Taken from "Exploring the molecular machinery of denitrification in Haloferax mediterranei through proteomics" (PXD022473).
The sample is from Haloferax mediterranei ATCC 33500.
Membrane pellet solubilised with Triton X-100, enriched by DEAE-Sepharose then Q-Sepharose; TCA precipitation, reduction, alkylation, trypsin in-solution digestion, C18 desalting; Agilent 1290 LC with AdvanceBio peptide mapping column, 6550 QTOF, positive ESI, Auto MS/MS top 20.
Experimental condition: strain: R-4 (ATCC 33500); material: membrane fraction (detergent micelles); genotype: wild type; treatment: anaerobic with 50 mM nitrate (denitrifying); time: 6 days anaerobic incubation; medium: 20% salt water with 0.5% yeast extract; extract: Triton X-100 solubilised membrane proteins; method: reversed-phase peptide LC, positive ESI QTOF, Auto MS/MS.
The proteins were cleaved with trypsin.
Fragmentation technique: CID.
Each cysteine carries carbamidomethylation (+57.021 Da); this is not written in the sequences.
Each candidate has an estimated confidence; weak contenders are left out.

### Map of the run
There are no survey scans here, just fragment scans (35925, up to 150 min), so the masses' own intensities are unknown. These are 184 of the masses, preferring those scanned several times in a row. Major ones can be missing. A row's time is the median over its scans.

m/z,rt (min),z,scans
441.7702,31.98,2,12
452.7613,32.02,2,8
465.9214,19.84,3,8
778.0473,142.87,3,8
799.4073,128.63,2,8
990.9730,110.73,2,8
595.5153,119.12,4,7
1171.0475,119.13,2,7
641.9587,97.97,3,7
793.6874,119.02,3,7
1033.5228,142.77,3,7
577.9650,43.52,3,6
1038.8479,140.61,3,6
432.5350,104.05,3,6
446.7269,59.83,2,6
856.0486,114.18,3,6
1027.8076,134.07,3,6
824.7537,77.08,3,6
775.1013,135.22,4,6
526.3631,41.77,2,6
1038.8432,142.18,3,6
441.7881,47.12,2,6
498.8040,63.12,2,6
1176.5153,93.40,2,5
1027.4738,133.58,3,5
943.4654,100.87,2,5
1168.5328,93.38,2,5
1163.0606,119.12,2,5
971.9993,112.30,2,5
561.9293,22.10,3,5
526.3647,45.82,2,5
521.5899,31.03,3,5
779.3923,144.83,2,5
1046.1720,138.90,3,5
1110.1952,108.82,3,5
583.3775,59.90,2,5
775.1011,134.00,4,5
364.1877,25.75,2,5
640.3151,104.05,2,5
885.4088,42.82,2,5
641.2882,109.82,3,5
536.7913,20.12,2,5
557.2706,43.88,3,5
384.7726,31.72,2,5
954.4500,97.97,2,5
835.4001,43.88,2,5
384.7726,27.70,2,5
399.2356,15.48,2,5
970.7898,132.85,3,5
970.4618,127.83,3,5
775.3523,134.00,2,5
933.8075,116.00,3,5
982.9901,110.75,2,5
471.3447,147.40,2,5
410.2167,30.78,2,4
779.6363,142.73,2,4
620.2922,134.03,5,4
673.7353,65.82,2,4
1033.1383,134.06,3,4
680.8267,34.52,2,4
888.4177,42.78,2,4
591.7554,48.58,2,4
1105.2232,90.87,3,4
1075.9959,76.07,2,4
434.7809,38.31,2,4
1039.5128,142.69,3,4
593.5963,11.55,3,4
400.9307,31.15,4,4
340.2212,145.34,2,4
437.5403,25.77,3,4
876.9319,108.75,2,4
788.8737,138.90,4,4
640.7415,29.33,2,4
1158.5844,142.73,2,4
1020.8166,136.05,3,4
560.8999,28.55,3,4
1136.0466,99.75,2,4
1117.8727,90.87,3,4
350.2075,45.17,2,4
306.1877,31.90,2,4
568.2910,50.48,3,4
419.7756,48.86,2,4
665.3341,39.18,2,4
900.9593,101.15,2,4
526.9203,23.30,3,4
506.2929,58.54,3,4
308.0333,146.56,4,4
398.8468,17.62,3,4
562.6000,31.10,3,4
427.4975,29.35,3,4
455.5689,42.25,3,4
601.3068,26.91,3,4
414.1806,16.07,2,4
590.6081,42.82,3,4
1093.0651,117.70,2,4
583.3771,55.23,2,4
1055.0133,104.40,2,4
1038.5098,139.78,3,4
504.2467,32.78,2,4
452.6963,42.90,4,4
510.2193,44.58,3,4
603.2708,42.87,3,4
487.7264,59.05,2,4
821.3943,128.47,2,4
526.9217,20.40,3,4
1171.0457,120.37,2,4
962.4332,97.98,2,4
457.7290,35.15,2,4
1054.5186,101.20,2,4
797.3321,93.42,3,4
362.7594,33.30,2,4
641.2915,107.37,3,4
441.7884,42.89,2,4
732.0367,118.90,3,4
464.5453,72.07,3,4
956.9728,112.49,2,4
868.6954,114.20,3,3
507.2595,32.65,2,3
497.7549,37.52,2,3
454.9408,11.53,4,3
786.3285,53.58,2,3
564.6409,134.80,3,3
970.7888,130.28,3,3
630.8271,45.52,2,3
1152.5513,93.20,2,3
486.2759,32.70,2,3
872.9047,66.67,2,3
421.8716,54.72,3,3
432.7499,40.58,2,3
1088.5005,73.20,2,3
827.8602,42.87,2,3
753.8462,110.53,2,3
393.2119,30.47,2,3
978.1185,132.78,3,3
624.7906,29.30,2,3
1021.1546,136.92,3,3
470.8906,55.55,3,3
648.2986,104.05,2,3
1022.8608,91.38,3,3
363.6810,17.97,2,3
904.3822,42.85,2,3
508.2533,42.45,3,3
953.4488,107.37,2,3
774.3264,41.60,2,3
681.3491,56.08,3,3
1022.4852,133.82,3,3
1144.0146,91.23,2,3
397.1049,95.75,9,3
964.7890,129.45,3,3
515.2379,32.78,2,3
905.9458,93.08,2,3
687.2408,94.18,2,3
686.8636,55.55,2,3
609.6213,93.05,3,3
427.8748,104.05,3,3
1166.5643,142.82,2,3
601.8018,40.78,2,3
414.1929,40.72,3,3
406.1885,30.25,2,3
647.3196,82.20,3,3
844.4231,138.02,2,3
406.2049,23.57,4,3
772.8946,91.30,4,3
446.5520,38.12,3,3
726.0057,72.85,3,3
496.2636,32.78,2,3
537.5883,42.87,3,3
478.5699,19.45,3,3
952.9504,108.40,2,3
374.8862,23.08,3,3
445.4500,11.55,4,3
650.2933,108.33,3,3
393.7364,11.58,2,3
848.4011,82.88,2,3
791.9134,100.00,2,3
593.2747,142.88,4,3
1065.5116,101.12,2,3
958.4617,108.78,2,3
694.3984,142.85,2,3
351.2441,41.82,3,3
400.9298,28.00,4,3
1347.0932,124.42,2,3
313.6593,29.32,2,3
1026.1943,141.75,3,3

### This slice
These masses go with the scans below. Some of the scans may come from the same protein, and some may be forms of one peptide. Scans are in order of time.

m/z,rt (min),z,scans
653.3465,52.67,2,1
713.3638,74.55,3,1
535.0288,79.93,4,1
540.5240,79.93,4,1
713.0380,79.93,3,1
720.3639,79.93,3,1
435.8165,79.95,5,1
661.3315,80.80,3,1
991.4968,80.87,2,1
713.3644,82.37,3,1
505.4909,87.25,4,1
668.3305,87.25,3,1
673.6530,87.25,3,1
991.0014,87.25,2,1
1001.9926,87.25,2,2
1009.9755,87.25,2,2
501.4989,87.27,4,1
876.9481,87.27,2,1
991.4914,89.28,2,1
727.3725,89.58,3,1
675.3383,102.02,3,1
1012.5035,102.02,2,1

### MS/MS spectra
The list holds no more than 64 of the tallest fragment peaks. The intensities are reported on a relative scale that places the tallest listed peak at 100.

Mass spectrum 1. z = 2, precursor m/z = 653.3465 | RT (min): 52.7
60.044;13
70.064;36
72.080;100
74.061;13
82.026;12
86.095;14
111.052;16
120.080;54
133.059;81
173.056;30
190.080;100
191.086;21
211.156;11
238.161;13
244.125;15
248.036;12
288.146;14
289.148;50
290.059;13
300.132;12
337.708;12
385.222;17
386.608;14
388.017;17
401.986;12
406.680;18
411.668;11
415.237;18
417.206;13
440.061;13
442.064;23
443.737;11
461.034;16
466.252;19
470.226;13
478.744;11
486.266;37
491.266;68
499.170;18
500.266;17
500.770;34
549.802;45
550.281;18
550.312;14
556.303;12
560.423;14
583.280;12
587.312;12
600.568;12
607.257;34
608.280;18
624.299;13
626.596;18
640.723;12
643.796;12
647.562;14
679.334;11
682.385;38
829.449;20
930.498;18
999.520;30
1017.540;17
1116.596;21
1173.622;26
What it could be:
1. RVETPVFTSVGN: 99%
From: ABC transporter (HFX_1477, I3R4M5)
Matched peaks: 133.059: y1, 190.080: y2, 289.148: y3, 624.299: y6, 385.222: b3, 486.266: b4, 682.385: b6, 829.449: b7, 415.237: b7 2+, 930.498: b8, 1017.540: b9, 1116.596: b10, 1173.622: b11, 587.312: b11 2+, 173.056: y2-NH3, 607.257: y6-NH3, 238.161: b2-H2O, 999.520: b9-H2O, 500.266: b9-H2O 2+, 549.802: b10-H2O 2+, 550.281: b10-NH3 2+, 244.125: internal-SVG, 60.044: Imm-S, 70.064: Imm-P, 72.080: Imm-V, 74.061: Imm-T, 120.080: Imm-F, 191.086: y2 13C

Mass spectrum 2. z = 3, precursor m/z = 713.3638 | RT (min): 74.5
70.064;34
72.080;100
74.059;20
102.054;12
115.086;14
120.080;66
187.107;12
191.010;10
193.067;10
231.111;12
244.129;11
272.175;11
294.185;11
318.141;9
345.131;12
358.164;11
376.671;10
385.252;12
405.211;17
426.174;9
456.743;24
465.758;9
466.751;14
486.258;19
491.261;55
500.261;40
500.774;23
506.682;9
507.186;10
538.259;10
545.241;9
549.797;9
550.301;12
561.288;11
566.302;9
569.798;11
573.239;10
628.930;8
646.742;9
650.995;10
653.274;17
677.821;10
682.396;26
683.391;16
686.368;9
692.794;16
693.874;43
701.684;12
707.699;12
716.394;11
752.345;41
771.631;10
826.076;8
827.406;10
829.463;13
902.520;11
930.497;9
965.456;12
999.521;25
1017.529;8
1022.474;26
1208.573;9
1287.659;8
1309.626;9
Compared with scan 1, this peptide measures about 832.39 Da heavier. The peaks in common include scan 1's b4, b6, b7, b8 and b9. Shifted by that mass: that scan's y1 to 965.456 (y8 here), y2 to 1022.474 (y9 here).
What it could be:
1. RVETPVFTSVGNVVN[+0.9840]DEFK: 98%
From: ABC transporter (HFX_1477, I3R4M5)
Matched peaks: 74.059: y1 2+, 294.185: y2, 538.259: y4, 653.274: y5, 752.345: y6, 376.671: y6 2+, 965.456: y8, 1022.474: y9, 561.288: y10 2+, 1208.573: y11, 1309.626: y12, 486.258: b4, 682.396: b6, 829.463: b7, 930.497: b8, 465.758: b8 2+, 1017.529: b9, 1287.659: b12, 693.874: b13 2+, 405.211: y3-H2O, 318.141: y5-H2O 2+, 120.080: b2-NH3 2+, 566.302: b5-NH3, 456.743: b8-H2O 2+, 999.521: b9-H2O, 500.261: b9-H2O 2+, 549.797: b10-H2O 2+, 550.301: b10-NH3 2+, 707.699: precursor-NH3 3+, 187.107: internal-SV, 244.129: internal-SVG, 70.064: Imm-P, 72.080: Imm-V, 102.054: Imm-E

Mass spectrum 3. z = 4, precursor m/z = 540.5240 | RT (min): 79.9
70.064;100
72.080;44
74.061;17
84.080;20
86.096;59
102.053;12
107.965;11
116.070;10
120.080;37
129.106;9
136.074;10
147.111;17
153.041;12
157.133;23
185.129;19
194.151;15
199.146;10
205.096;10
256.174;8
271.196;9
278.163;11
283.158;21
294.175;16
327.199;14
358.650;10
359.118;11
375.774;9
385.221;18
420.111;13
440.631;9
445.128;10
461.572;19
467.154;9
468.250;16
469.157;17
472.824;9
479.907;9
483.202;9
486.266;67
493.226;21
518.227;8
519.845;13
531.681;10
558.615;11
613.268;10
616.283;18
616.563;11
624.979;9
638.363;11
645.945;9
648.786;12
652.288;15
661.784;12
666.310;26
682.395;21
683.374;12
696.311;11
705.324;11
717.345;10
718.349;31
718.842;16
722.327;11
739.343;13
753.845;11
What it could be: none found

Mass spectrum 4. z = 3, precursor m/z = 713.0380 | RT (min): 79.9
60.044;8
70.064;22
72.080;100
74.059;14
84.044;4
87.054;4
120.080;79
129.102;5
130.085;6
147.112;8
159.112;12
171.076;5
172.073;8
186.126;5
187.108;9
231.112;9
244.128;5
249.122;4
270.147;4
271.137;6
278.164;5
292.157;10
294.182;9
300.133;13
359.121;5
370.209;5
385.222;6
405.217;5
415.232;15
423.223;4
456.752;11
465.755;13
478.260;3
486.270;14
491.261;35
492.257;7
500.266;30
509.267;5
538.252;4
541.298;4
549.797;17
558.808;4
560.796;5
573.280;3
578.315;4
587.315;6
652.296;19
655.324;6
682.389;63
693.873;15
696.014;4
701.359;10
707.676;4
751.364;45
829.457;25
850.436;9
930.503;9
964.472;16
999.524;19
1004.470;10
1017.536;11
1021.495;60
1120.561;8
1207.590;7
Compared with scan 2, this peptide measures about 0.98 Da lighter. The peaks in common include that scan's b7, b8, b8 2+, b9, b13 2+, y1 2+, y2 and y4. Shifted by that mass, divided by the ion's charge: scan 2's y5 to 652.296, y6 to 751.364, y8 to 964.472, y9 to 1021.495, y10 2+ to 560.796.
What it could be:
1. RVETPVFTSVGNVVNDEFK: 99%
From: ABC transporter (HFX_1477, I3R4M5)
Matched peaks: 147.112: y1, 74.059: y1 2+, 294.182: y2, 423.223: y3, 538.252: y4, 652.296: y5, 751.364: y6, 850.436: y7, 964.472: y8, 1021.495: y9, 1120.561: y10, 560.796: y10 2+, 1207.590: y11, 385.222: b3, 486.270: b4, 682.389: b6, 829.457: b7, 415.232: b7 2+, 930.503: b8, 465.755: b8 2+, 1017.536: b9, 509.267: b9 2+, 558.808: b10 2+, 587.315: b11 2+, 693.873: b13 2+, 129.102: y1-H2O, 130.085: y1-NH3, 405.217: y3-H2O, 1004.470: y9-NH3, 120.080: b2-NH3 2+, 456.752: b8-H2O 2+, 999.524: b9-H2O, 500.266: b9-H2O 2+, 549.797: b10-H2O 2+, 578.315: b11-H2O 2+, 159.112: internal-SV-CO, 172.073: internal-GN, 187.108: internal-SV, 231.112: internal-FT-H2O, 244.128: internal-SVG, 249.122: internal-FT, 359.121: internal-NDE, 370.209: internal-VGNV, 60.044: Imm-S, 70.064: Imm-P, 72.080: Imm-V, 84.044: Imm-E-H2O, 87.054: Imm-N

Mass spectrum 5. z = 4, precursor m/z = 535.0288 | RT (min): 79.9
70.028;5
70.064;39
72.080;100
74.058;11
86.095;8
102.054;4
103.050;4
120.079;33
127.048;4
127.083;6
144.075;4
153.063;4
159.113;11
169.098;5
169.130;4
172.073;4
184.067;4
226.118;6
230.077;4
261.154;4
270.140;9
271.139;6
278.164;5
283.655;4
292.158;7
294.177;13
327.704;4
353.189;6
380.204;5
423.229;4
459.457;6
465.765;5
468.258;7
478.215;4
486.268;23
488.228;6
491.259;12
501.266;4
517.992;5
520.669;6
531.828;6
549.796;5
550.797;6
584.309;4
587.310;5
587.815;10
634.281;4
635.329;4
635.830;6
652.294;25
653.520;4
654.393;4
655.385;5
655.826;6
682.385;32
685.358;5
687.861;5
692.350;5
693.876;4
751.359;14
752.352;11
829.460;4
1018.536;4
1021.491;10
The same neutral mass as scan 4, at another charge and at about the same time. Shared peaks include that scan's b7, b11 2+, b13 2+, y2, y3, y5, y6 and y9.
What it could be:
1. RVETPVFTSVGNVVNDEFK: 99%
From: ABC transporter (HFX_1477, I3R4M5)
Matched peaks: 294.177: y2, 423.229: y3, 652.294: y5, 751.359: y6, 1021.491: y9, 486.268: b4, 292.158: b5 2+, 682.385: b6, 829.460: b7, 587.310: b11 2+, 693.876: b13 2+, 634.281: y5-H2O, 120.079: b2-NH3 2+, 468.258: b4-H2O, 283.655: b5-NH3 2+, 549.796: b10-H2O 2+, 635.329: b12-H2O 2+, 635.830: b12-NH3 2+, 685.358: b13-NH3 2+, 654.393: a6, 230.077: internal-ND, 271.139: internal-VGN, 70.064: Imm-P, 72.080: Imm-V, 102.054: Imm-E

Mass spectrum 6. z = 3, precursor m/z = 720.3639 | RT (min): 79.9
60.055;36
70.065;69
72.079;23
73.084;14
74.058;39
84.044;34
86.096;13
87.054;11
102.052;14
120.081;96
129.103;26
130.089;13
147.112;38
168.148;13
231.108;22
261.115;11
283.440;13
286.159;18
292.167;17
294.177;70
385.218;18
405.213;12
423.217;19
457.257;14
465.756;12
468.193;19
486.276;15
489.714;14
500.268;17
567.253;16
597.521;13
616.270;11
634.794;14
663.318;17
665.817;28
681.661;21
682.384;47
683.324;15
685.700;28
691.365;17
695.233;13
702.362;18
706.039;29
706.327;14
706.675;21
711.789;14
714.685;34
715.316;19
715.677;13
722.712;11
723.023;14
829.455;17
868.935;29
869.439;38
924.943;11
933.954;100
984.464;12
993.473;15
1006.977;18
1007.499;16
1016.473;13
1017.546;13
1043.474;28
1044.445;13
Relative to scan 4, this peptide measures about 21.98 Da heavier. Recurring here: that scan's b4, b6, b7, b8 2+, b9, y1, y2 and y3. Moved by the same mass: that scan's y9 to 1043.474.
What it could be:
1. RVETPVFTSVGNVVNDEFK and a sodium ion in place of a proton (+21.982 Da), position not fixed by the fragments: 90%
From: ABC transporter (HFX_1477, I3R4M5)
Matched peaks: 147.112: y1, 294.177: y2, 423.217: y3, 1043.474: y9, 665.817: y12 2+, 385.218: b3, 486.276: b4, 292.167: b5 2+, 682.384: b6, 829.455: b7, 465.756: b8 2+, 1017.546: b9, 868.935: b16 2+, 1006.977: b18 2+, 129.103: y1-H2O, 130.089: y1-NH3, 405.213: y3-H2O, 993.473: y18-NH3 2+, 120.081: b2-NH3 2+, 500.268: b9-H2O 2+, 924.943: b17-NH3 2+, 714.685: precursor-NH3 3+, 70.065: Imm-P, 72.079: Imm-V, 84.044: Imm-E-H2O, 87.054: Imm-N, 869.439: b16 2+ 13C

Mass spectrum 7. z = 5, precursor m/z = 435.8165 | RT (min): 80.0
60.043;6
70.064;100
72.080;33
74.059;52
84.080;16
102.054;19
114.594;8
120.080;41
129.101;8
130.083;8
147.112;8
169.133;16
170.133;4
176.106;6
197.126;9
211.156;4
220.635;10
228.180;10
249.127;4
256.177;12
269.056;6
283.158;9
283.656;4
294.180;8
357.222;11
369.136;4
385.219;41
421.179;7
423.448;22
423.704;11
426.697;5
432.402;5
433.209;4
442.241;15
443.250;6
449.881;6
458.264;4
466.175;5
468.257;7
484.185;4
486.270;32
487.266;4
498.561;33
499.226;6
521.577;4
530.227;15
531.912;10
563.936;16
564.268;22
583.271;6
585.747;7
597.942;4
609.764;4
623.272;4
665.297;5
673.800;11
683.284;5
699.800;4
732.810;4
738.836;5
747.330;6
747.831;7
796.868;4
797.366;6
Relative to scan 4, the neutral mass is about 37.95 Da heavier. Recurring here: scan 4's b3, b4, y1, y1 2+ and y2.
What it could be:
1. RVETPVFTSVGNVVNDEFK + a potassium ion in place of a proton (+37.956 Da) (site open): 90%
From: ABC transporter (HFX_1477, I3R4M5)
Matched peaks: 147.112: y1, 74.059: y1 2+, 294.180: y2, 530.227: y9 2+, 623.272: y11 2+, 673.800: y12 2+, 747.330: y13 2+, 796.868: y14 2+, 256.177: b2, 385.219: b3, 486.270: b4, 129.101: y1-H2O, 665.297: y12-NH3 2+, 120.080: b2-NH3 2+, 468.257: b4-H2O, 283.158: b5-H2O 2+, 228.180: a2, 357.222: a3, 432.402: precursor-NH3 5+, 169.133: internal-PV-CO, 197.126: internal-PV, 60.043: Imm-S, 70.064: Imm-P, 72.080: Imm-V, 84.080: Imm-K-NH3, 102.054: Imm-E, 747.831: y13 2+ 13C, 797.366: y14 2+ 13C

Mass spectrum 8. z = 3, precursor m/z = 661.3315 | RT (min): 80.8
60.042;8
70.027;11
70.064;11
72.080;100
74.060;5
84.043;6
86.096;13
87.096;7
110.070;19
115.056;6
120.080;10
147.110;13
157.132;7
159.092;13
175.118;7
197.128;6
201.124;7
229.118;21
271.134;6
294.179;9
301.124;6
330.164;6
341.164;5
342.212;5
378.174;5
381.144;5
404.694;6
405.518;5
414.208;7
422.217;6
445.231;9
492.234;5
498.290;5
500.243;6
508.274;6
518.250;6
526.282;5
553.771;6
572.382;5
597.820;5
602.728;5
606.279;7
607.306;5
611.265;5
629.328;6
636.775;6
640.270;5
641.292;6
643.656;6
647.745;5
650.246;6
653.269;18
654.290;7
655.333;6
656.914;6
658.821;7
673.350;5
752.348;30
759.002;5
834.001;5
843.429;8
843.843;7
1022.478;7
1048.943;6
Compared with scan 2, this peptide measures about 156.10 Da lighter. Recurring here: that scan's y1 2+, y2, y5, y6 and y9. Shifted by that mass: that scan's b4 to 330.164 (b3 here), b7 to 673.350 (b6 here).
What it could be:
1. VETPVFTSVGNVVN[+0.9840]DEFK: 95%
From: ABC transporter (HFX_1477, I3R4M5)
Matched peaks: 147.110: y1, 74.060: y1 2+, 294.179: y2, 653.269: y5, 752.348: y6, 1022.478: y9, 229.118: b2, 330.164: b3, 526.282: b5, 673.350: b6, 508.274: b5-H2O, 843.429: b8-H2O, 201.124: a2, 498.290: a5, 655.333: precursor-H2O 3+, 197.128: internal-PV, 70.064: Imm-P, 72.080: Imm-V, 84.043: Imm-E-H2O, 120.080: Imm-F

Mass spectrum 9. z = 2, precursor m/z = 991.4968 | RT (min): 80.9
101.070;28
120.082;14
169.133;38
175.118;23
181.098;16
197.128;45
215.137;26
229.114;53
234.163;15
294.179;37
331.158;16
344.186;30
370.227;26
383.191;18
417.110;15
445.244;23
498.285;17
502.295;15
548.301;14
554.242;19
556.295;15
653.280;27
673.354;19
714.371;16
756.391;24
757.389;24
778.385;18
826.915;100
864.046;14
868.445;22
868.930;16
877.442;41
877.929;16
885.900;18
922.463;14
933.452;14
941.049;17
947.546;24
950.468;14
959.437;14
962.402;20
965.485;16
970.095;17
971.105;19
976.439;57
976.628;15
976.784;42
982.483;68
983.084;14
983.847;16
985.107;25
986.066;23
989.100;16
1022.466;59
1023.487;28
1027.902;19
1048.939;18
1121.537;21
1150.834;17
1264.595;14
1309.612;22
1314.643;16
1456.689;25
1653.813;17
Same neutral mass as scan 8, at another charge and at about the same time. Shared peaks include scan 8's b2, b6, y2, y5 and y9.
What it could be:
1. VETPVFTSVGNVVN[+0.9840]DEFK: 85%
2. VETPVFTSVGN[+0.9840]VVNDEFK: 5%
From: ABC transporter (HFX_1477, I3R4M5)
Matched peaks under the best match: 294.179: y2, 653.280: y5, 1022.466: y9, 1121.537: y10, 1309.612: y12, 1456.689: y13, 778.385: y14 2+, 826.915: y15 2+, 877.442: y16 2+, 229.114: b2, 673.354: b6, 868.445: y16-H2O 2+, 868.930: y16-NH3 2+, 933.452: y17-NH3 2+, 756.391: b7-H2O, 982.483: precursor-H2O 2+, 445.244: internal-TPVF, 120.082: Imm-F

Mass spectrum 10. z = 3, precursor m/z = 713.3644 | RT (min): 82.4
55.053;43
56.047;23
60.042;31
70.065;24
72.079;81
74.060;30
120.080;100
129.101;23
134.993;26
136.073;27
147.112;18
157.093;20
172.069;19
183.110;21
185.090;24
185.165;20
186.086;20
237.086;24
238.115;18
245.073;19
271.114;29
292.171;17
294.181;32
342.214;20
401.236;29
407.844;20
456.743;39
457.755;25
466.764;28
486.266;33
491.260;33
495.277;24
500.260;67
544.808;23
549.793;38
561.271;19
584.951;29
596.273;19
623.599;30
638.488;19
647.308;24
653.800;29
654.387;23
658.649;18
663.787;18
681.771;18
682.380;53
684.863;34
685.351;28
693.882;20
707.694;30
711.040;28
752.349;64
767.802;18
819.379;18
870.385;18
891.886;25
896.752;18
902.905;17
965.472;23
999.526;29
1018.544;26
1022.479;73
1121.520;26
Same precursor as scan 2, but 8 min later. The peaks in common include that scan's b4, b6, b13 2+, y1 2+, y2, y6, y8 and y9.
What it could be:
1. RVETPVFTSVGNVVN[+0.9840]DEFK: 65%
2. something else: 35%
From: ABC transporter (HFX_1477, I3R4M5), if the peptide is right
Matched peaks: 147.112: y1, 74.060: y1 2+, 294.181: y2, 752.349: y6, 965.472: y8, 1022.479: y9, 561.271: y10 2+, 486.266: b4, 682.380: b6, 693.882: b13 2+, 129.101: y1-H2O, 596.273: y11-NH3 2+, 120.080: b2-NH3 2+, 456.743: b8-H2O 2+, 999.526: b9-H2O, 500.260: b9-H2O 2+, 549.793: b10-H2O 2+, 684.863: b13-H2O 2+, 685.351: b13-NH3 2+, 654.387: a6, 707.694: precursor-NH3 3+, 70.065: Imm-P, 72.079: Imm-V

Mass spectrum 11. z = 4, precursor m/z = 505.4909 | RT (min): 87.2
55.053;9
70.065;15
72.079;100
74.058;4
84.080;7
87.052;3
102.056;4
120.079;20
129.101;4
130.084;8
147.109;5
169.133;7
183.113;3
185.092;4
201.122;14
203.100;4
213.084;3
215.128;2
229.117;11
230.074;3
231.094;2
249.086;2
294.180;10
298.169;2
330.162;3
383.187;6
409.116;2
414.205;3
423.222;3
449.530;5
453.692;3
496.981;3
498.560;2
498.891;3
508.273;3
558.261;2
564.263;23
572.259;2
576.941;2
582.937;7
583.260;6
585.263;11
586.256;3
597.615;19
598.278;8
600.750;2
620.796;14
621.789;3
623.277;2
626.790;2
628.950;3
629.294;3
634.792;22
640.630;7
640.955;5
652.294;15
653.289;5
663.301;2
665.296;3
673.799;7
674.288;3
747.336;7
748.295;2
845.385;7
What it could be:
1. VETPVFTSVGNVVNDEFK and a calcium ion in place of two protons (+37.947 Da), position not fixed by the fragments: 40%
2. something else: 60%
From: ABC transporter (HFX_1477, I3R4M5), if the peptide is right
Matched peaks: 294.180: y2, 423.222: y3, 623.277: y11 2+, 673.799: y12 2+, 747.336: y13 2+, 845.385: y15 2+, 229.117: b2, 330.162: b3, 129.101: y1-H2O, 130.084: y1-NH3, 665.296: y12-NH3 2+, 508.273: b5-H2O, 201.122: a2, 203.100: internal-ET-CO, 231.094: internal-ET, 70.065: Imm-P, 72.079: Imm-V, 74.058: Imm-T, 84.080: Imm-K-NH3, 120.079: Imm-F

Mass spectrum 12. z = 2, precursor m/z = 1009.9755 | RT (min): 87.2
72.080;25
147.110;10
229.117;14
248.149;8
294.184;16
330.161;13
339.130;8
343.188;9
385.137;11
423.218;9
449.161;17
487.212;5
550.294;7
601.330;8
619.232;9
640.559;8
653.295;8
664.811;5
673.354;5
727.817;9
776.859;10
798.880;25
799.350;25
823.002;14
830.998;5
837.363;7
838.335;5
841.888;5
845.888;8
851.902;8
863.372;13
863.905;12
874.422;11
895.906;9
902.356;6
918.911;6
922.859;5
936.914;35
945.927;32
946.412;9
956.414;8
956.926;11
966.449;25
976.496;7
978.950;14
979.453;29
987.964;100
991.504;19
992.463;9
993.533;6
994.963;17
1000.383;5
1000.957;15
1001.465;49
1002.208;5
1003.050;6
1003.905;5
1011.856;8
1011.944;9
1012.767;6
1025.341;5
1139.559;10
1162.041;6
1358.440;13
What it could be:
1. VETPVFTSVGNVVNDEFK plus a calcium ion in place of two protons (+37.947 Da), site not determined: 40%
2. something else: 60%
From: ABC transporter (HFX_1477, I3R4M5), if the peptide is right
Matched peaks: 147.110: y1, 294.184: y2, 423.218: y3, 895.906: y16 2+, 229.117: b2, 330.161: b3, 673.354: b6, 1000.957: precursor-H2O 2+, 1001.465: precursor-NH3 2+, 72.080: Imm-V

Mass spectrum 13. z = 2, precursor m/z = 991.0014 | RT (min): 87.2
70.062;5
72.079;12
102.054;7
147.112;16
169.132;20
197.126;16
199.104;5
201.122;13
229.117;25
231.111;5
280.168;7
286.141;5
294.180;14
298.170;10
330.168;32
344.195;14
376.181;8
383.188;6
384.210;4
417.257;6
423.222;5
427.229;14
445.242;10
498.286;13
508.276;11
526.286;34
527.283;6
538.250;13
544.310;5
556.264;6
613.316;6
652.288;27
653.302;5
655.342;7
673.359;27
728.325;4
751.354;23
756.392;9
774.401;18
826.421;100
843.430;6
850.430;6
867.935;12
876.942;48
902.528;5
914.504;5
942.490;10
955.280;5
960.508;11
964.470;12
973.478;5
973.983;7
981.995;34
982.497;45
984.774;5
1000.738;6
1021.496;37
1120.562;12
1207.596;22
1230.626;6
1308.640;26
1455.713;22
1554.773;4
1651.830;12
Compared with scan 8, the neutral mass is about 0.98 Da lighter. The peaks in common include that scan's b2, b3, b5, b6, y1 and y2. Moved by the same mass: scan 8's y5 to 652.288, y6 to 751.354, y9 to 1021.496.
What it could be:
1. VETPVFTSVGNVVNDEFK: 99%
From: ABC transporter (HFX_1477, I3R4M5)
Matched peaks: 147.112: y1, 294.180: y2, 423.222: y3, 538.250: y4, 652.288: y5, 751.354: y6, 850.430: y7, 964.470: y8, 1021.496: y9, 1120.562: y10, 1207.596: y11, 1308.640: y12, 1455.713: y13, 1554.773: y14, 1651.830: y15, 826.421: y15 2+, 876.942: y16 2+, 229.117: b2, 330.168: b3, 526.286: b5, 673.359: b6, 774.401: b7, 960.508: b9, 1230.626: b12, 867.935: y16-H2O 2+, 508.276: b5-H2O, 655.342: b6-H2O, 756.392: b7-H2O, 843.430: b8-H2O, 942.490: b9-H2O, 201.122: a2, 981.995: precursor-H2O 2+, 982.497: precursor-NH3 2+, 344.195: internal-PVF, 427.229: internal-NVVN, 445.242: internal-TPVF, 72.079: Imm-V, 102.054: Imm-E

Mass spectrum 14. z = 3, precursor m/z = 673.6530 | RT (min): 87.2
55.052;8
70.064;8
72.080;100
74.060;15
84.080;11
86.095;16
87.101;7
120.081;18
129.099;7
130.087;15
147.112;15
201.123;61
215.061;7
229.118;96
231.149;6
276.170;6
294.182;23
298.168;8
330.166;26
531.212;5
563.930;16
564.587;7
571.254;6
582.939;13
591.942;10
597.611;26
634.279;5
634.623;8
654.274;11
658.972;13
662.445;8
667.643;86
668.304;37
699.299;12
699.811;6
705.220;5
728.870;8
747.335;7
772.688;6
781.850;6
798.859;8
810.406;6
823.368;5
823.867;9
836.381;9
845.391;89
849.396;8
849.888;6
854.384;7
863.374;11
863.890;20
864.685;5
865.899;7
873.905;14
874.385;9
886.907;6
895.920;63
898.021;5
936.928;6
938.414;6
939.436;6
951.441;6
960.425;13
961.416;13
What it could be:
1. VETPVFTSVGNVVNDEFK with a calcium ion in place of two protons (+37.947 Da); the site is not settled: 35%
2. something else: 65%
From: ABC transporter (HFX_1477, I3R4M5), if the peptide is right
Matched peaks: 147.112: y1, 74.060: y1 2+, 294.182: y2, 747.335: y13 2+, 845.391: y15 2+, 563.930: y15 3+, 895.920: y16 2+, 597.611: y16 3+, 960.425: y17 2+, 229.118: b2, 330.166: b3, 130.087: y1-NH3, 276.170: y2-H2O, 571.254: y10-NH3 2+, 836.381: y15-H2O 2+, 886.907: y16-H2O 2+, 951.441: y17-H2O 2+, 201.123: a2, 667.643: precursor-H2O 3+, 70.064: Imm-P, 72.080: Imm-V, 84.080: Imm-K-NH3, 120.081: Imm-F

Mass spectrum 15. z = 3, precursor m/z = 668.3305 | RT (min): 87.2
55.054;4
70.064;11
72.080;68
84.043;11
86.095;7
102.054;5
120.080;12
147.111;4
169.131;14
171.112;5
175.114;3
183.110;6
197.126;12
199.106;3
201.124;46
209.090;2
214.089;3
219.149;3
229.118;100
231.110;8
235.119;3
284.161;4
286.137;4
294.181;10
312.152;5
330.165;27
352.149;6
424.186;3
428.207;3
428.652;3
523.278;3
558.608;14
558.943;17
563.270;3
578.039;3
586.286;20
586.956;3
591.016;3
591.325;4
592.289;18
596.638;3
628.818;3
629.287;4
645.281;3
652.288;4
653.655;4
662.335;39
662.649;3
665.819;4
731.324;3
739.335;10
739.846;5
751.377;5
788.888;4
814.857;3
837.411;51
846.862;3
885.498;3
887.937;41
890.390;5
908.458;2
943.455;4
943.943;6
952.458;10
What it could be: no confident match

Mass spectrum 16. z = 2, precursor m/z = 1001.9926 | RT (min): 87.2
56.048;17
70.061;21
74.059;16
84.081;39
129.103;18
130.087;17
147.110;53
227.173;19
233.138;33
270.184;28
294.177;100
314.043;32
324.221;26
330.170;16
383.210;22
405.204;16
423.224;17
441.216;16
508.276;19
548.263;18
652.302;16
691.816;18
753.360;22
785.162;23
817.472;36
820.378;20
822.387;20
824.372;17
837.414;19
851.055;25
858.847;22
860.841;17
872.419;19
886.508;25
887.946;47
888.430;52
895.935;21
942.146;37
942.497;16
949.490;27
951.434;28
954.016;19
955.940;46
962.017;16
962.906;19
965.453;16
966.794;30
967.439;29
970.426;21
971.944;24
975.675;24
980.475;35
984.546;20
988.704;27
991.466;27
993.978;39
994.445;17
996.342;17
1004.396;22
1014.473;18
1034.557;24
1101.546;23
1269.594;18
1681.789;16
What it could be:
1. VETPVFTSVGNVVNDEFK with a sodium ion in place of a proton (+21.982 Da) (unlocalised): 40%
2. something else: 60%
From: ABC transporter (HFX_1477, I3R4M5), if the peptide is right
Matched peaks: 294.177: y2, 423.224: y3, 872.419: y7, 837.414: y15 2+, 887.946: y16 2+, 330.170: b3, 129.103: y1-H2O, 130.087: y1-NH3, 508.276: b5-H2O, 942.497: b9-H2O, 74.059: Imm-T, 84.081: Imm-K-NH3

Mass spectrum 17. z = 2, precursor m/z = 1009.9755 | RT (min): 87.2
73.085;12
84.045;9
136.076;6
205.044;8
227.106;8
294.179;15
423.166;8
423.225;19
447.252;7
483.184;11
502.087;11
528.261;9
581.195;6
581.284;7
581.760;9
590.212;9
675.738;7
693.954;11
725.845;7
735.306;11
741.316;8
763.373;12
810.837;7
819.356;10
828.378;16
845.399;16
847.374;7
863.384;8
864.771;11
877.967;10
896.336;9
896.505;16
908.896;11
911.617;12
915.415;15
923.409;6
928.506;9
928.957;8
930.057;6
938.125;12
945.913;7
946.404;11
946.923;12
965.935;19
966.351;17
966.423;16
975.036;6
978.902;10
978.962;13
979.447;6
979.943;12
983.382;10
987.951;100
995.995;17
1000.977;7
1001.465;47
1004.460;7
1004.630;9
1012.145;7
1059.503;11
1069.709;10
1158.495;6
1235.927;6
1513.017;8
What it could be:
1. VETPVFTSVGNVVNDEFK with a calcium ion in place of two protons (+37.947 Da); the site is not settled: 40%
2. something else: 60%
From: ABC transporter (HFX_1477, I3R4M5), if the peptide is right
Matched peaks: 294.179: y2, 423.225: y3, 1158.495: y10, 845.399: y15 2+, 1000.977: precursor-H2O 2+, 1001.465: precursor-NH3 2+, 84.045: Imm-E-H2O

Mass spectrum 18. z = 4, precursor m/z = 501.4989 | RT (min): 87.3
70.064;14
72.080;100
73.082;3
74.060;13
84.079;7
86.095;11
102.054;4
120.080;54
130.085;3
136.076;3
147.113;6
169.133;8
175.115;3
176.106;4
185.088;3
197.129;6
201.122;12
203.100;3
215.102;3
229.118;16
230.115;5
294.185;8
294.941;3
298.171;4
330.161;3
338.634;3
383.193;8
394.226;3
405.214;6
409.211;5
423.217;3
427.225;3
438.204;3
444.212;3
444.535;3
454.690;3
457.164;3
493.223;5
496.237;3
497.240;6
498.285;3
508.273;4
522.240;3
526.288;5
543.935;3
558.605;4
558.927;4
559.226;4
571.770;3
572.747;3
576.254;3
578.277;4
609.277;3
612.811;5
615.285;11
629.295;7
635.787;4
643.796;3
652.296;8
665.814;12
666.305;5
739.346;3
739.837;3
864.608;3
Compared with scan 13, this peptide measures about 21.98 Da heavier. Recurring here: that scan's b2, b3, b5, y1, y2 and y3.
What it could be:
1. VETPVFTSVGNVVNDEFK and a sodium ion in place of a proton (+21.982 Da), position not fixed by the fragments: 90%
From: ABC transporter (HFX_1477, I3R4M5)
Matched peaks: 147.113: y1, 74.060: y1 2+, 294.185: y2, 423.217: y3, 522.240: y9 2+, 571.770: y10 2+, 615.285: y11 2+, 665.814: y12 2+, 739.346: y13 2+, 229.118: b2, 330.161: b3, 427.225: b4, 526.288: b5, 130.085: y1-NH3, 405.214: y3-H2O, 409.211: b4-H2O, 508.273: b5-H2O, 201.122: a2, 497.240: precursor-NH3 4+, 169.133: internal-PV-CO, 197.129: internal-PV, 70.064: Imm-P, 72.080: Imm-V, 84.079: Imm-K-NH3, 102.054: Imm-E, 120.080: Imm-F, 73.082: Imm-V 13C

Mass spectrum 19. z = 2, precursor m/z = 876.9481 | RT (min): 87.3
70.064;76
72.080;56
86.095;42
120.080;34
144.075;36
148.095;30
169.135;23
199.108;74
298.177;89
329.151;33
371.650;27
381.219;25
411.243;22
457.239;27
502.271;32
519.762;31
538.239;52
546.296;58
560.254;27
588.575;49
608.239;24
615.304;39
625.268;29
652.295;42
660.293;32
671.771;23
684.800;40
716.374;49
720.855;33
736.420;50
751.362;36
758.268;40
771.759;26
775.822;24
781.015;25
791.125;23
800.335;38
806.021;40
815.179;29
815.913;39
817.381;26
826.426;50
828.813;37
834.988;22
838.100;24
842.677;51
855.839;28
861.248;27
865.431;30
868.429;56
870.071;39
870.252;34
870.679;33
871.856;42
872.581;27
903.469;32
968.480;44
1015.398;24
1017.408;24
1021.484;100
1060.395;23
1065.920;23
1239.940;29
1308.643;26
Against scan 13, the neutral mass is about 228.11 Da lighter. The peaks in common include that scan's y5, y6, y9, y12 and y15 2+. Shifted by that mass: that scan's b5 to 298.177 (b3 here), b7 to 546.296 (b5 here).
What it could be:
1. TPVFTSVGNVVNDEFK: 99%
From: ABC transporter (HFX_1477, I3R4M5)
Matched peaks: 652.295: y5, 751.362: y6, 1021.484: y9, 1308.643: y12, 826.426: y15 2+, 199.108: b2, 298.177: b3, 546.296: b5, 903.469: b9, 615.304: b6-H2O, 868.429: precursor-NH3 2+, 70.064: Imm-P, 72.080: Imm-V, 120.080: Imm-F

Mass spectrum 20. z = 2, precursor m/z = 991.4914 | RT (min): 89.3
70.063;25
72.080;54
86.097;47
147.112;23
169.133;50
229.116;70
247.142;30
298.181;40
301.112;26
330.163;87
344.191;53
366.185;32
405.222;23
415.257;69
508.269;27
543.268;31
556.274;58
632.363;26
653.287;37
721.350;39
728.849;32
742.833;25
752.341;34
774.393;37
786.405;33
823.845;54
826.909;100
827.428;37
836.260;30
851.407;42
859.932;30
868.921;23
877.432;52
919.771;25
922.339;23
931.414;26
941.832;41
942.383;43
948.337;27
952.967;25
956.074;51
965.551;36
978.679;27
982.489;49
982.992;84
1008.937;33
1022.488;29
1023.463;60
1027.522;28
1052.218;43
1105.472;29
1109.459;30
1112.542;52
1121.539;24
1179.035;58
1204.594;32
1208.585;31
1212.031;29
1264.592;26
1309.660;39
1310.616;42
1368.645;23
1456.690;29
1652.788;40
Same neutral mass as scan 8, at another charge, but 8 min later. The peaks in common include scan 8's b2, b3, y1, y6 and y9.
What it could be:
1. VETPVFTSVGNVVN[+0.9840]DEFK: 90%
From: ABC transporter (HFX_1477, I3R4M5)
Matched peaks: 147.112: y1, 752.341: y6, 851.407: y7, 1022.488: y9, 1121.539: y10, 1208.585: y11, 1456.690: y13, 728.849: y13 2+, 1652.788: y15, 826.909: y15 2+, 877.432: y16 2+, 229.116: b2, 330.163: b3, 774.393: b7, 868.921: y16-NH3 2+, 508.269: b5-H2O, 982.489: precursor-H2O 2+, 70.063: Imm-P, 72.080: Imm-V, 982.992: precursor-H2O 2+ 13C

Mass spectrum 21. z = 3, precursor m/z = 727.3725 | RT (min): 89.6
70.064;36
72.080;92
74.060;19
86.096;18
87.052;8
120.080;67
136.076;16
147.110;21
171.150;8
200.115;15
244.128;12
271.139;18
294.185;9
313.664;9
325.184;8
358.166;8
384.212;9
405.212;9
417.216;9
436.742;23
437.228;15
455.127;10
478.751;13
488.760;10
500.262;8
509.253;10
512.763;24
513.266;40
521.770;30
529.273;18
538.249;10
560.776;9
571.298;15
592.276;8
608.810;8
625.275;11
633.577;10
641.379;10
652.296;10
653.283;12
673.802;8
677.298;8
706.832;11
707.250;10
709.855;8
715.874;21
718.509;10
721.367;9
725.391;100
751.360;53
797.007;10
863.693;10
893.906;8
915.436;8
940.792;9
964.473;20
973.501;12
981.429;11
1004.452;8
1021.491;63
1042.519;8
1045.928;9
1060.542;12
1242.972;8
Relative to scan 4, the neutral mass is about 43.00 Da heavier. The peaks in common include that scan's y1, y1 2+, y2, y4, y5, y6, y8 and y9. Moved by the same mass, divided by the ion's charge: scan 4's b4 to 529.273, b6 to 725.391, b7 2+ to 436.742, b8 to 973.501, b9 to 1060.542.
What it could be:
1. [+43.0058]-RVETPVFTSVGNVVNDEFK: 80%
2. something else: 20%
From: ABC transporter (HFX_1477, I3R4M5), if the peptide is right
Matched peaks: 147.110: y1, 74.060: y1 2+, 294.185: y2, 538.249: y4, 652.296: y5, 751.360: y6, 964.473: y8, 1021.491: y9, 560.776: y10 2+, 200.115: b1, 529.273: b4, 313.664: b5 2+, 725.391: b6, 436.742: b7 2+, 973.501: b8, 1060.542: b9, 608.810: b11 2+, 405.212: y3-H2O, 1004.452: y9-NH3, 478.751: b8-NH3 2+, 1042.519: b9-H2O, 521.770: b9-H2O 2+, 571.298: b10-H2O 2+, 721.367: precursor-H2O 3+, 244.128: internal-SVG, 271.139: internal-VGN, 70.064: Imm-P, 72.080: Imm-V, 120.080: Imm-F

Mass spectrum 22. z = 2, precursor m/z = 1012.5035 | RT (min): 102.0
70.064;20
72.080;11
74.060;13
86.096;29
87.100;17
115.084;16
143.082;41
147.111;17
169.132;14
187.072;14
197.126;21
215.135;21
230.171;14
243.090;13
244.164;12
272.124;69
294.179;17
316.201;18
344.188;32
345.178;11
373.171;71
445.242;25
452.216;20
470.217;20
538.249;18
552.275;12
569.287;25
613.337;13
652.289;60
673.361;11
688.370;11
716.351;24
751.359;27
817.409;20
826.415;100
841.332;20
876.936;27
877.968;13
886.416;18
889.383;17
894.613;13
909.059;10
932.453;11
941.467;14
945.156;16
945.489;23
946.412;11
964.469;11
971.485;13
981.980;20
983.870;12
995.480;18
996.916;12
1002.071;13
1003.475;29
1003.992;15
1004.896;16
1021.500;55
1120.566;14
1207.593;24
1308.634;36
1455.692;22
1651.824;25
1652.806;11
Relative to scan 13, this peptide measures about 43.00 Da heavier. The peaks in common include that scan's y9, y10, y11, y12, y13, y15, y15 2+ and y16 2+. Moved by the same mass: scan 13's b2 to 272.124, b3 to 373.171, b5 to 569.287, b6 to 716.351, b7 to 817.409.
What it could be:
1. [+43.0058]-VETPVFTSVGNVVNDEFK: 90%
From: ABC transporter (HFX_1477, I3R4M5)
Matched peaks: 147.111: y1, 294.179: y2, 538.249: y4, 652.289: y5, 751.359: y6, 964.469: y8, 1021.500: y9, 1120.566: y10, 1207.593: y11, 1308.634: y12, 1455.692: y13, 1651.824: y15, 826.415: y15 2+, 876.936: y16 2+, 941.467: y17 2+, 143.082: b1, 272.124: b2, 373.171: b3, 470.217: b4, 569.287: b5, 716.351: b6, 817.409: b7, 1003.475: y9-H2O, 552.275: y10-NH3 2+, 932.453: y17-H2O 2+, 452.216: b4-H2O, 886.416: b8-H2O, 345.178: a3, 1003.992: precursor-NH3 2+, 169.132: internal-PV-CO, 197.126: internal-PV, 445.242: internal-TPVF, 70.064: Imm-P, 72.080: Imm-V, 74.060: Imm-T

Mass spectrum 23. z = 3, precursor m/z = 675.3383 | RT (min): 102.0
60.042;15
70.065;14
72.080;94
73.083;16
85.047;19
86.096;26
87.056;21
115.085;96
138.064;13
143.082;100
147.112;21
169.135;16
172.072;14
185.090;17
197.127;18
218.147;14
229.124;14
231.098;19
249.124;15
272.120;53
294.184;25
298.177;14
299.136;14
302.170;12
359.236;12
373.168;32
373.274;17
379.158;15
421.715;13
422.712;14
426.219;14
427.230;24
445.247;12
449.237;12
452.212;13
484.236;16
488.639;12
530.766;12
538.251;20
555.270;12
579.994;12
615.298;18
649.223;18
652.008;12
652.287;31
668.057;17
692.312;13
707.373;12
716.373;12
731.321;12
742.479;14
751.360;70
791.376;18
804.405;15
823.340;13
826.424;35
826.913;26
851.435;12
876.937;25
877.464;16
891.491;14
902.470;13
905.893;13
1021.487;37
Same neutral mass as scan 22, at another charge and at about the same time. The peaks in common include scan 22's y1, y2, y4, y5, y6, y9, y15 2+ and y16 2+.
What it could be:
1. [+43.0058]-VETPVFTSVGNVVNDEFK: 85%
2. something else: 15%
From: ABC transporter (HFX_1477, I3R4M5)
Matched peaks: 147.112: y1, 294.184: y2, 538.251: y4, 652.287: y5, 751.360: y6, 1021.487: y9, 826.424: y15 2+, 876.937: y16 2+, 143.082: b1, 272.120: b2, 373.168: b3, 716.373: b6, 452.212: b4-H2O, 115.085: a1, 169.135: internal-PV-CO, 172.072: internal-GN, 197.127: internal-PV, 231.098: internal-ET, 249.124: internal-FT, 298.177: internal-TPV, 427.230: internal-NVVN, 70.065: Imm-P, 72.080: Imm-V, 87.056: Imm-N, 73.083: Imm-V 13C

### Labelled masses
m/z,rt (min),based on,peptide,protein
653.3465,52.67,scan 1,RVETPVFTSVGN,ABC transporter (I3R4M5)
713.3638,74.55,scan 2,RVETPVFTSVGNVVN[+0.9840]DEFK,ABC transporter (I3R4M5)
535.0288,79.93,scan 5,RVETPVFTSVGNVVNDEFK,ABC transporter (I3R4M5)
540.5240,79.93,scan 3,unlabelled,-
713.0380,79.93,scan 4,RVETPVFTSVGNVVNDEFK,ABC transporter (I3R4M5)
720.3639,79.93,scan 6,RVETPVFTSVGNVVNDEFK + a sodium ion in place of a proton (+21.982 Da) (site open),ABC transporter (I3R4M5)
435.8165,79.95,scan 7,RVETPVFTSVGNVVNDEFK with a potassium ion in place of a proton (+37.956 Da) (unlocalised),ABC transporter (I3R4M5)
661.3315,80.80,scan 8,VETPVFTSVGNVVN[+0.9840]DEFK,ABC transporter (I3R4M5)
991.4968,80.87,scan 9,VETPVFTSVGNVVN[+0.9840]DEFK (site uncertain),ABC transporter (I3R4M5)
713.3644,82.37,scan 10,RVETPVFTSVGNVVN[+0.9840]DEFK (uncertain),"ABC transporter (I3R4M5), if the peptide is right"
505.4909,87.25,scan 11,"VETPVFTSVGNVVNDEFK plus a calcium ion in place of two protons (+37.947 Da), site not determined (only a guess)","ABC transporter (I3R4M5), if the peptide is right"
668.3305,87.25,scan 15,unlabelled,-
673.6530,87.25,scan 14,"VETPVFTSVGNVVNDEFK, carrying a calcium ion in place of two protons (+37.947 Da) at an undetermined site (only a guess)","ABC transporter (I3R4M5), if the peptide is right"
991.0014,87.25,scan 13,VETPVFTSVGNVVNDEFK,ABC transporter (I3R4M5)
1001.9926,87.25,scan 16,VETPVFTSVGNVVNDEFK + a sodium ion in place of a proton (+21.982 Da) (site open) (only a guess),"ABC transporter (I3R4M5), if the peptide is right"
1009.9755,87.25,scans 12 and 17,VETPVFTSVGNVVNDEFK with a calcium ion in place of two protons (+37.947 Da) (unlocalised) (only a guess),"ABC transporter (I3R4M5), if the peptide is right"
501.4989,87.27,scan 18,VETPVFTSVGNVVNDEFK with a sodium ion in place of a proton (+21.982 Da) (unlocalised),ABC transporter (I3R4M5)
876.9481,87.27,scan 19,TPVFTSVGNVVNDEFK,ABC transporter (I3R4M5)
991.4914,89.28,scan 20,VETPVFTSVGNVVN[+0.9840]DEFK,ABC transporter (I3R4M5)
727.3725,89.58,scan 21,[+43.0058]-RVETPVFTSVGNVVNDEFK (uncertain),"ABC transporter (I3R4M5), if the peptide is right"
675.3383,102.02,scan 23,[+43.0058]-VETPVFTSVGNVVNDEFK,ABC transporter (I3R4M5)
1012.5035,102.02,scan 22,[+43.0058]-VETPVFTSVGNVVNDEFK,ABC transporter (I3R4M5)

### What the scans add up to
- Scans 1, 2, 4, 5, 6, 7, 8, 9, 13, 18, 19, 20, 22 and 23: 4 peptides of ABC transporter (HFX_1477, I3R4M5). These scans cover residues 303-321 of its 374 residues. Scans 10, 11, 12, 14, 16, 17 and 21 may belong here too.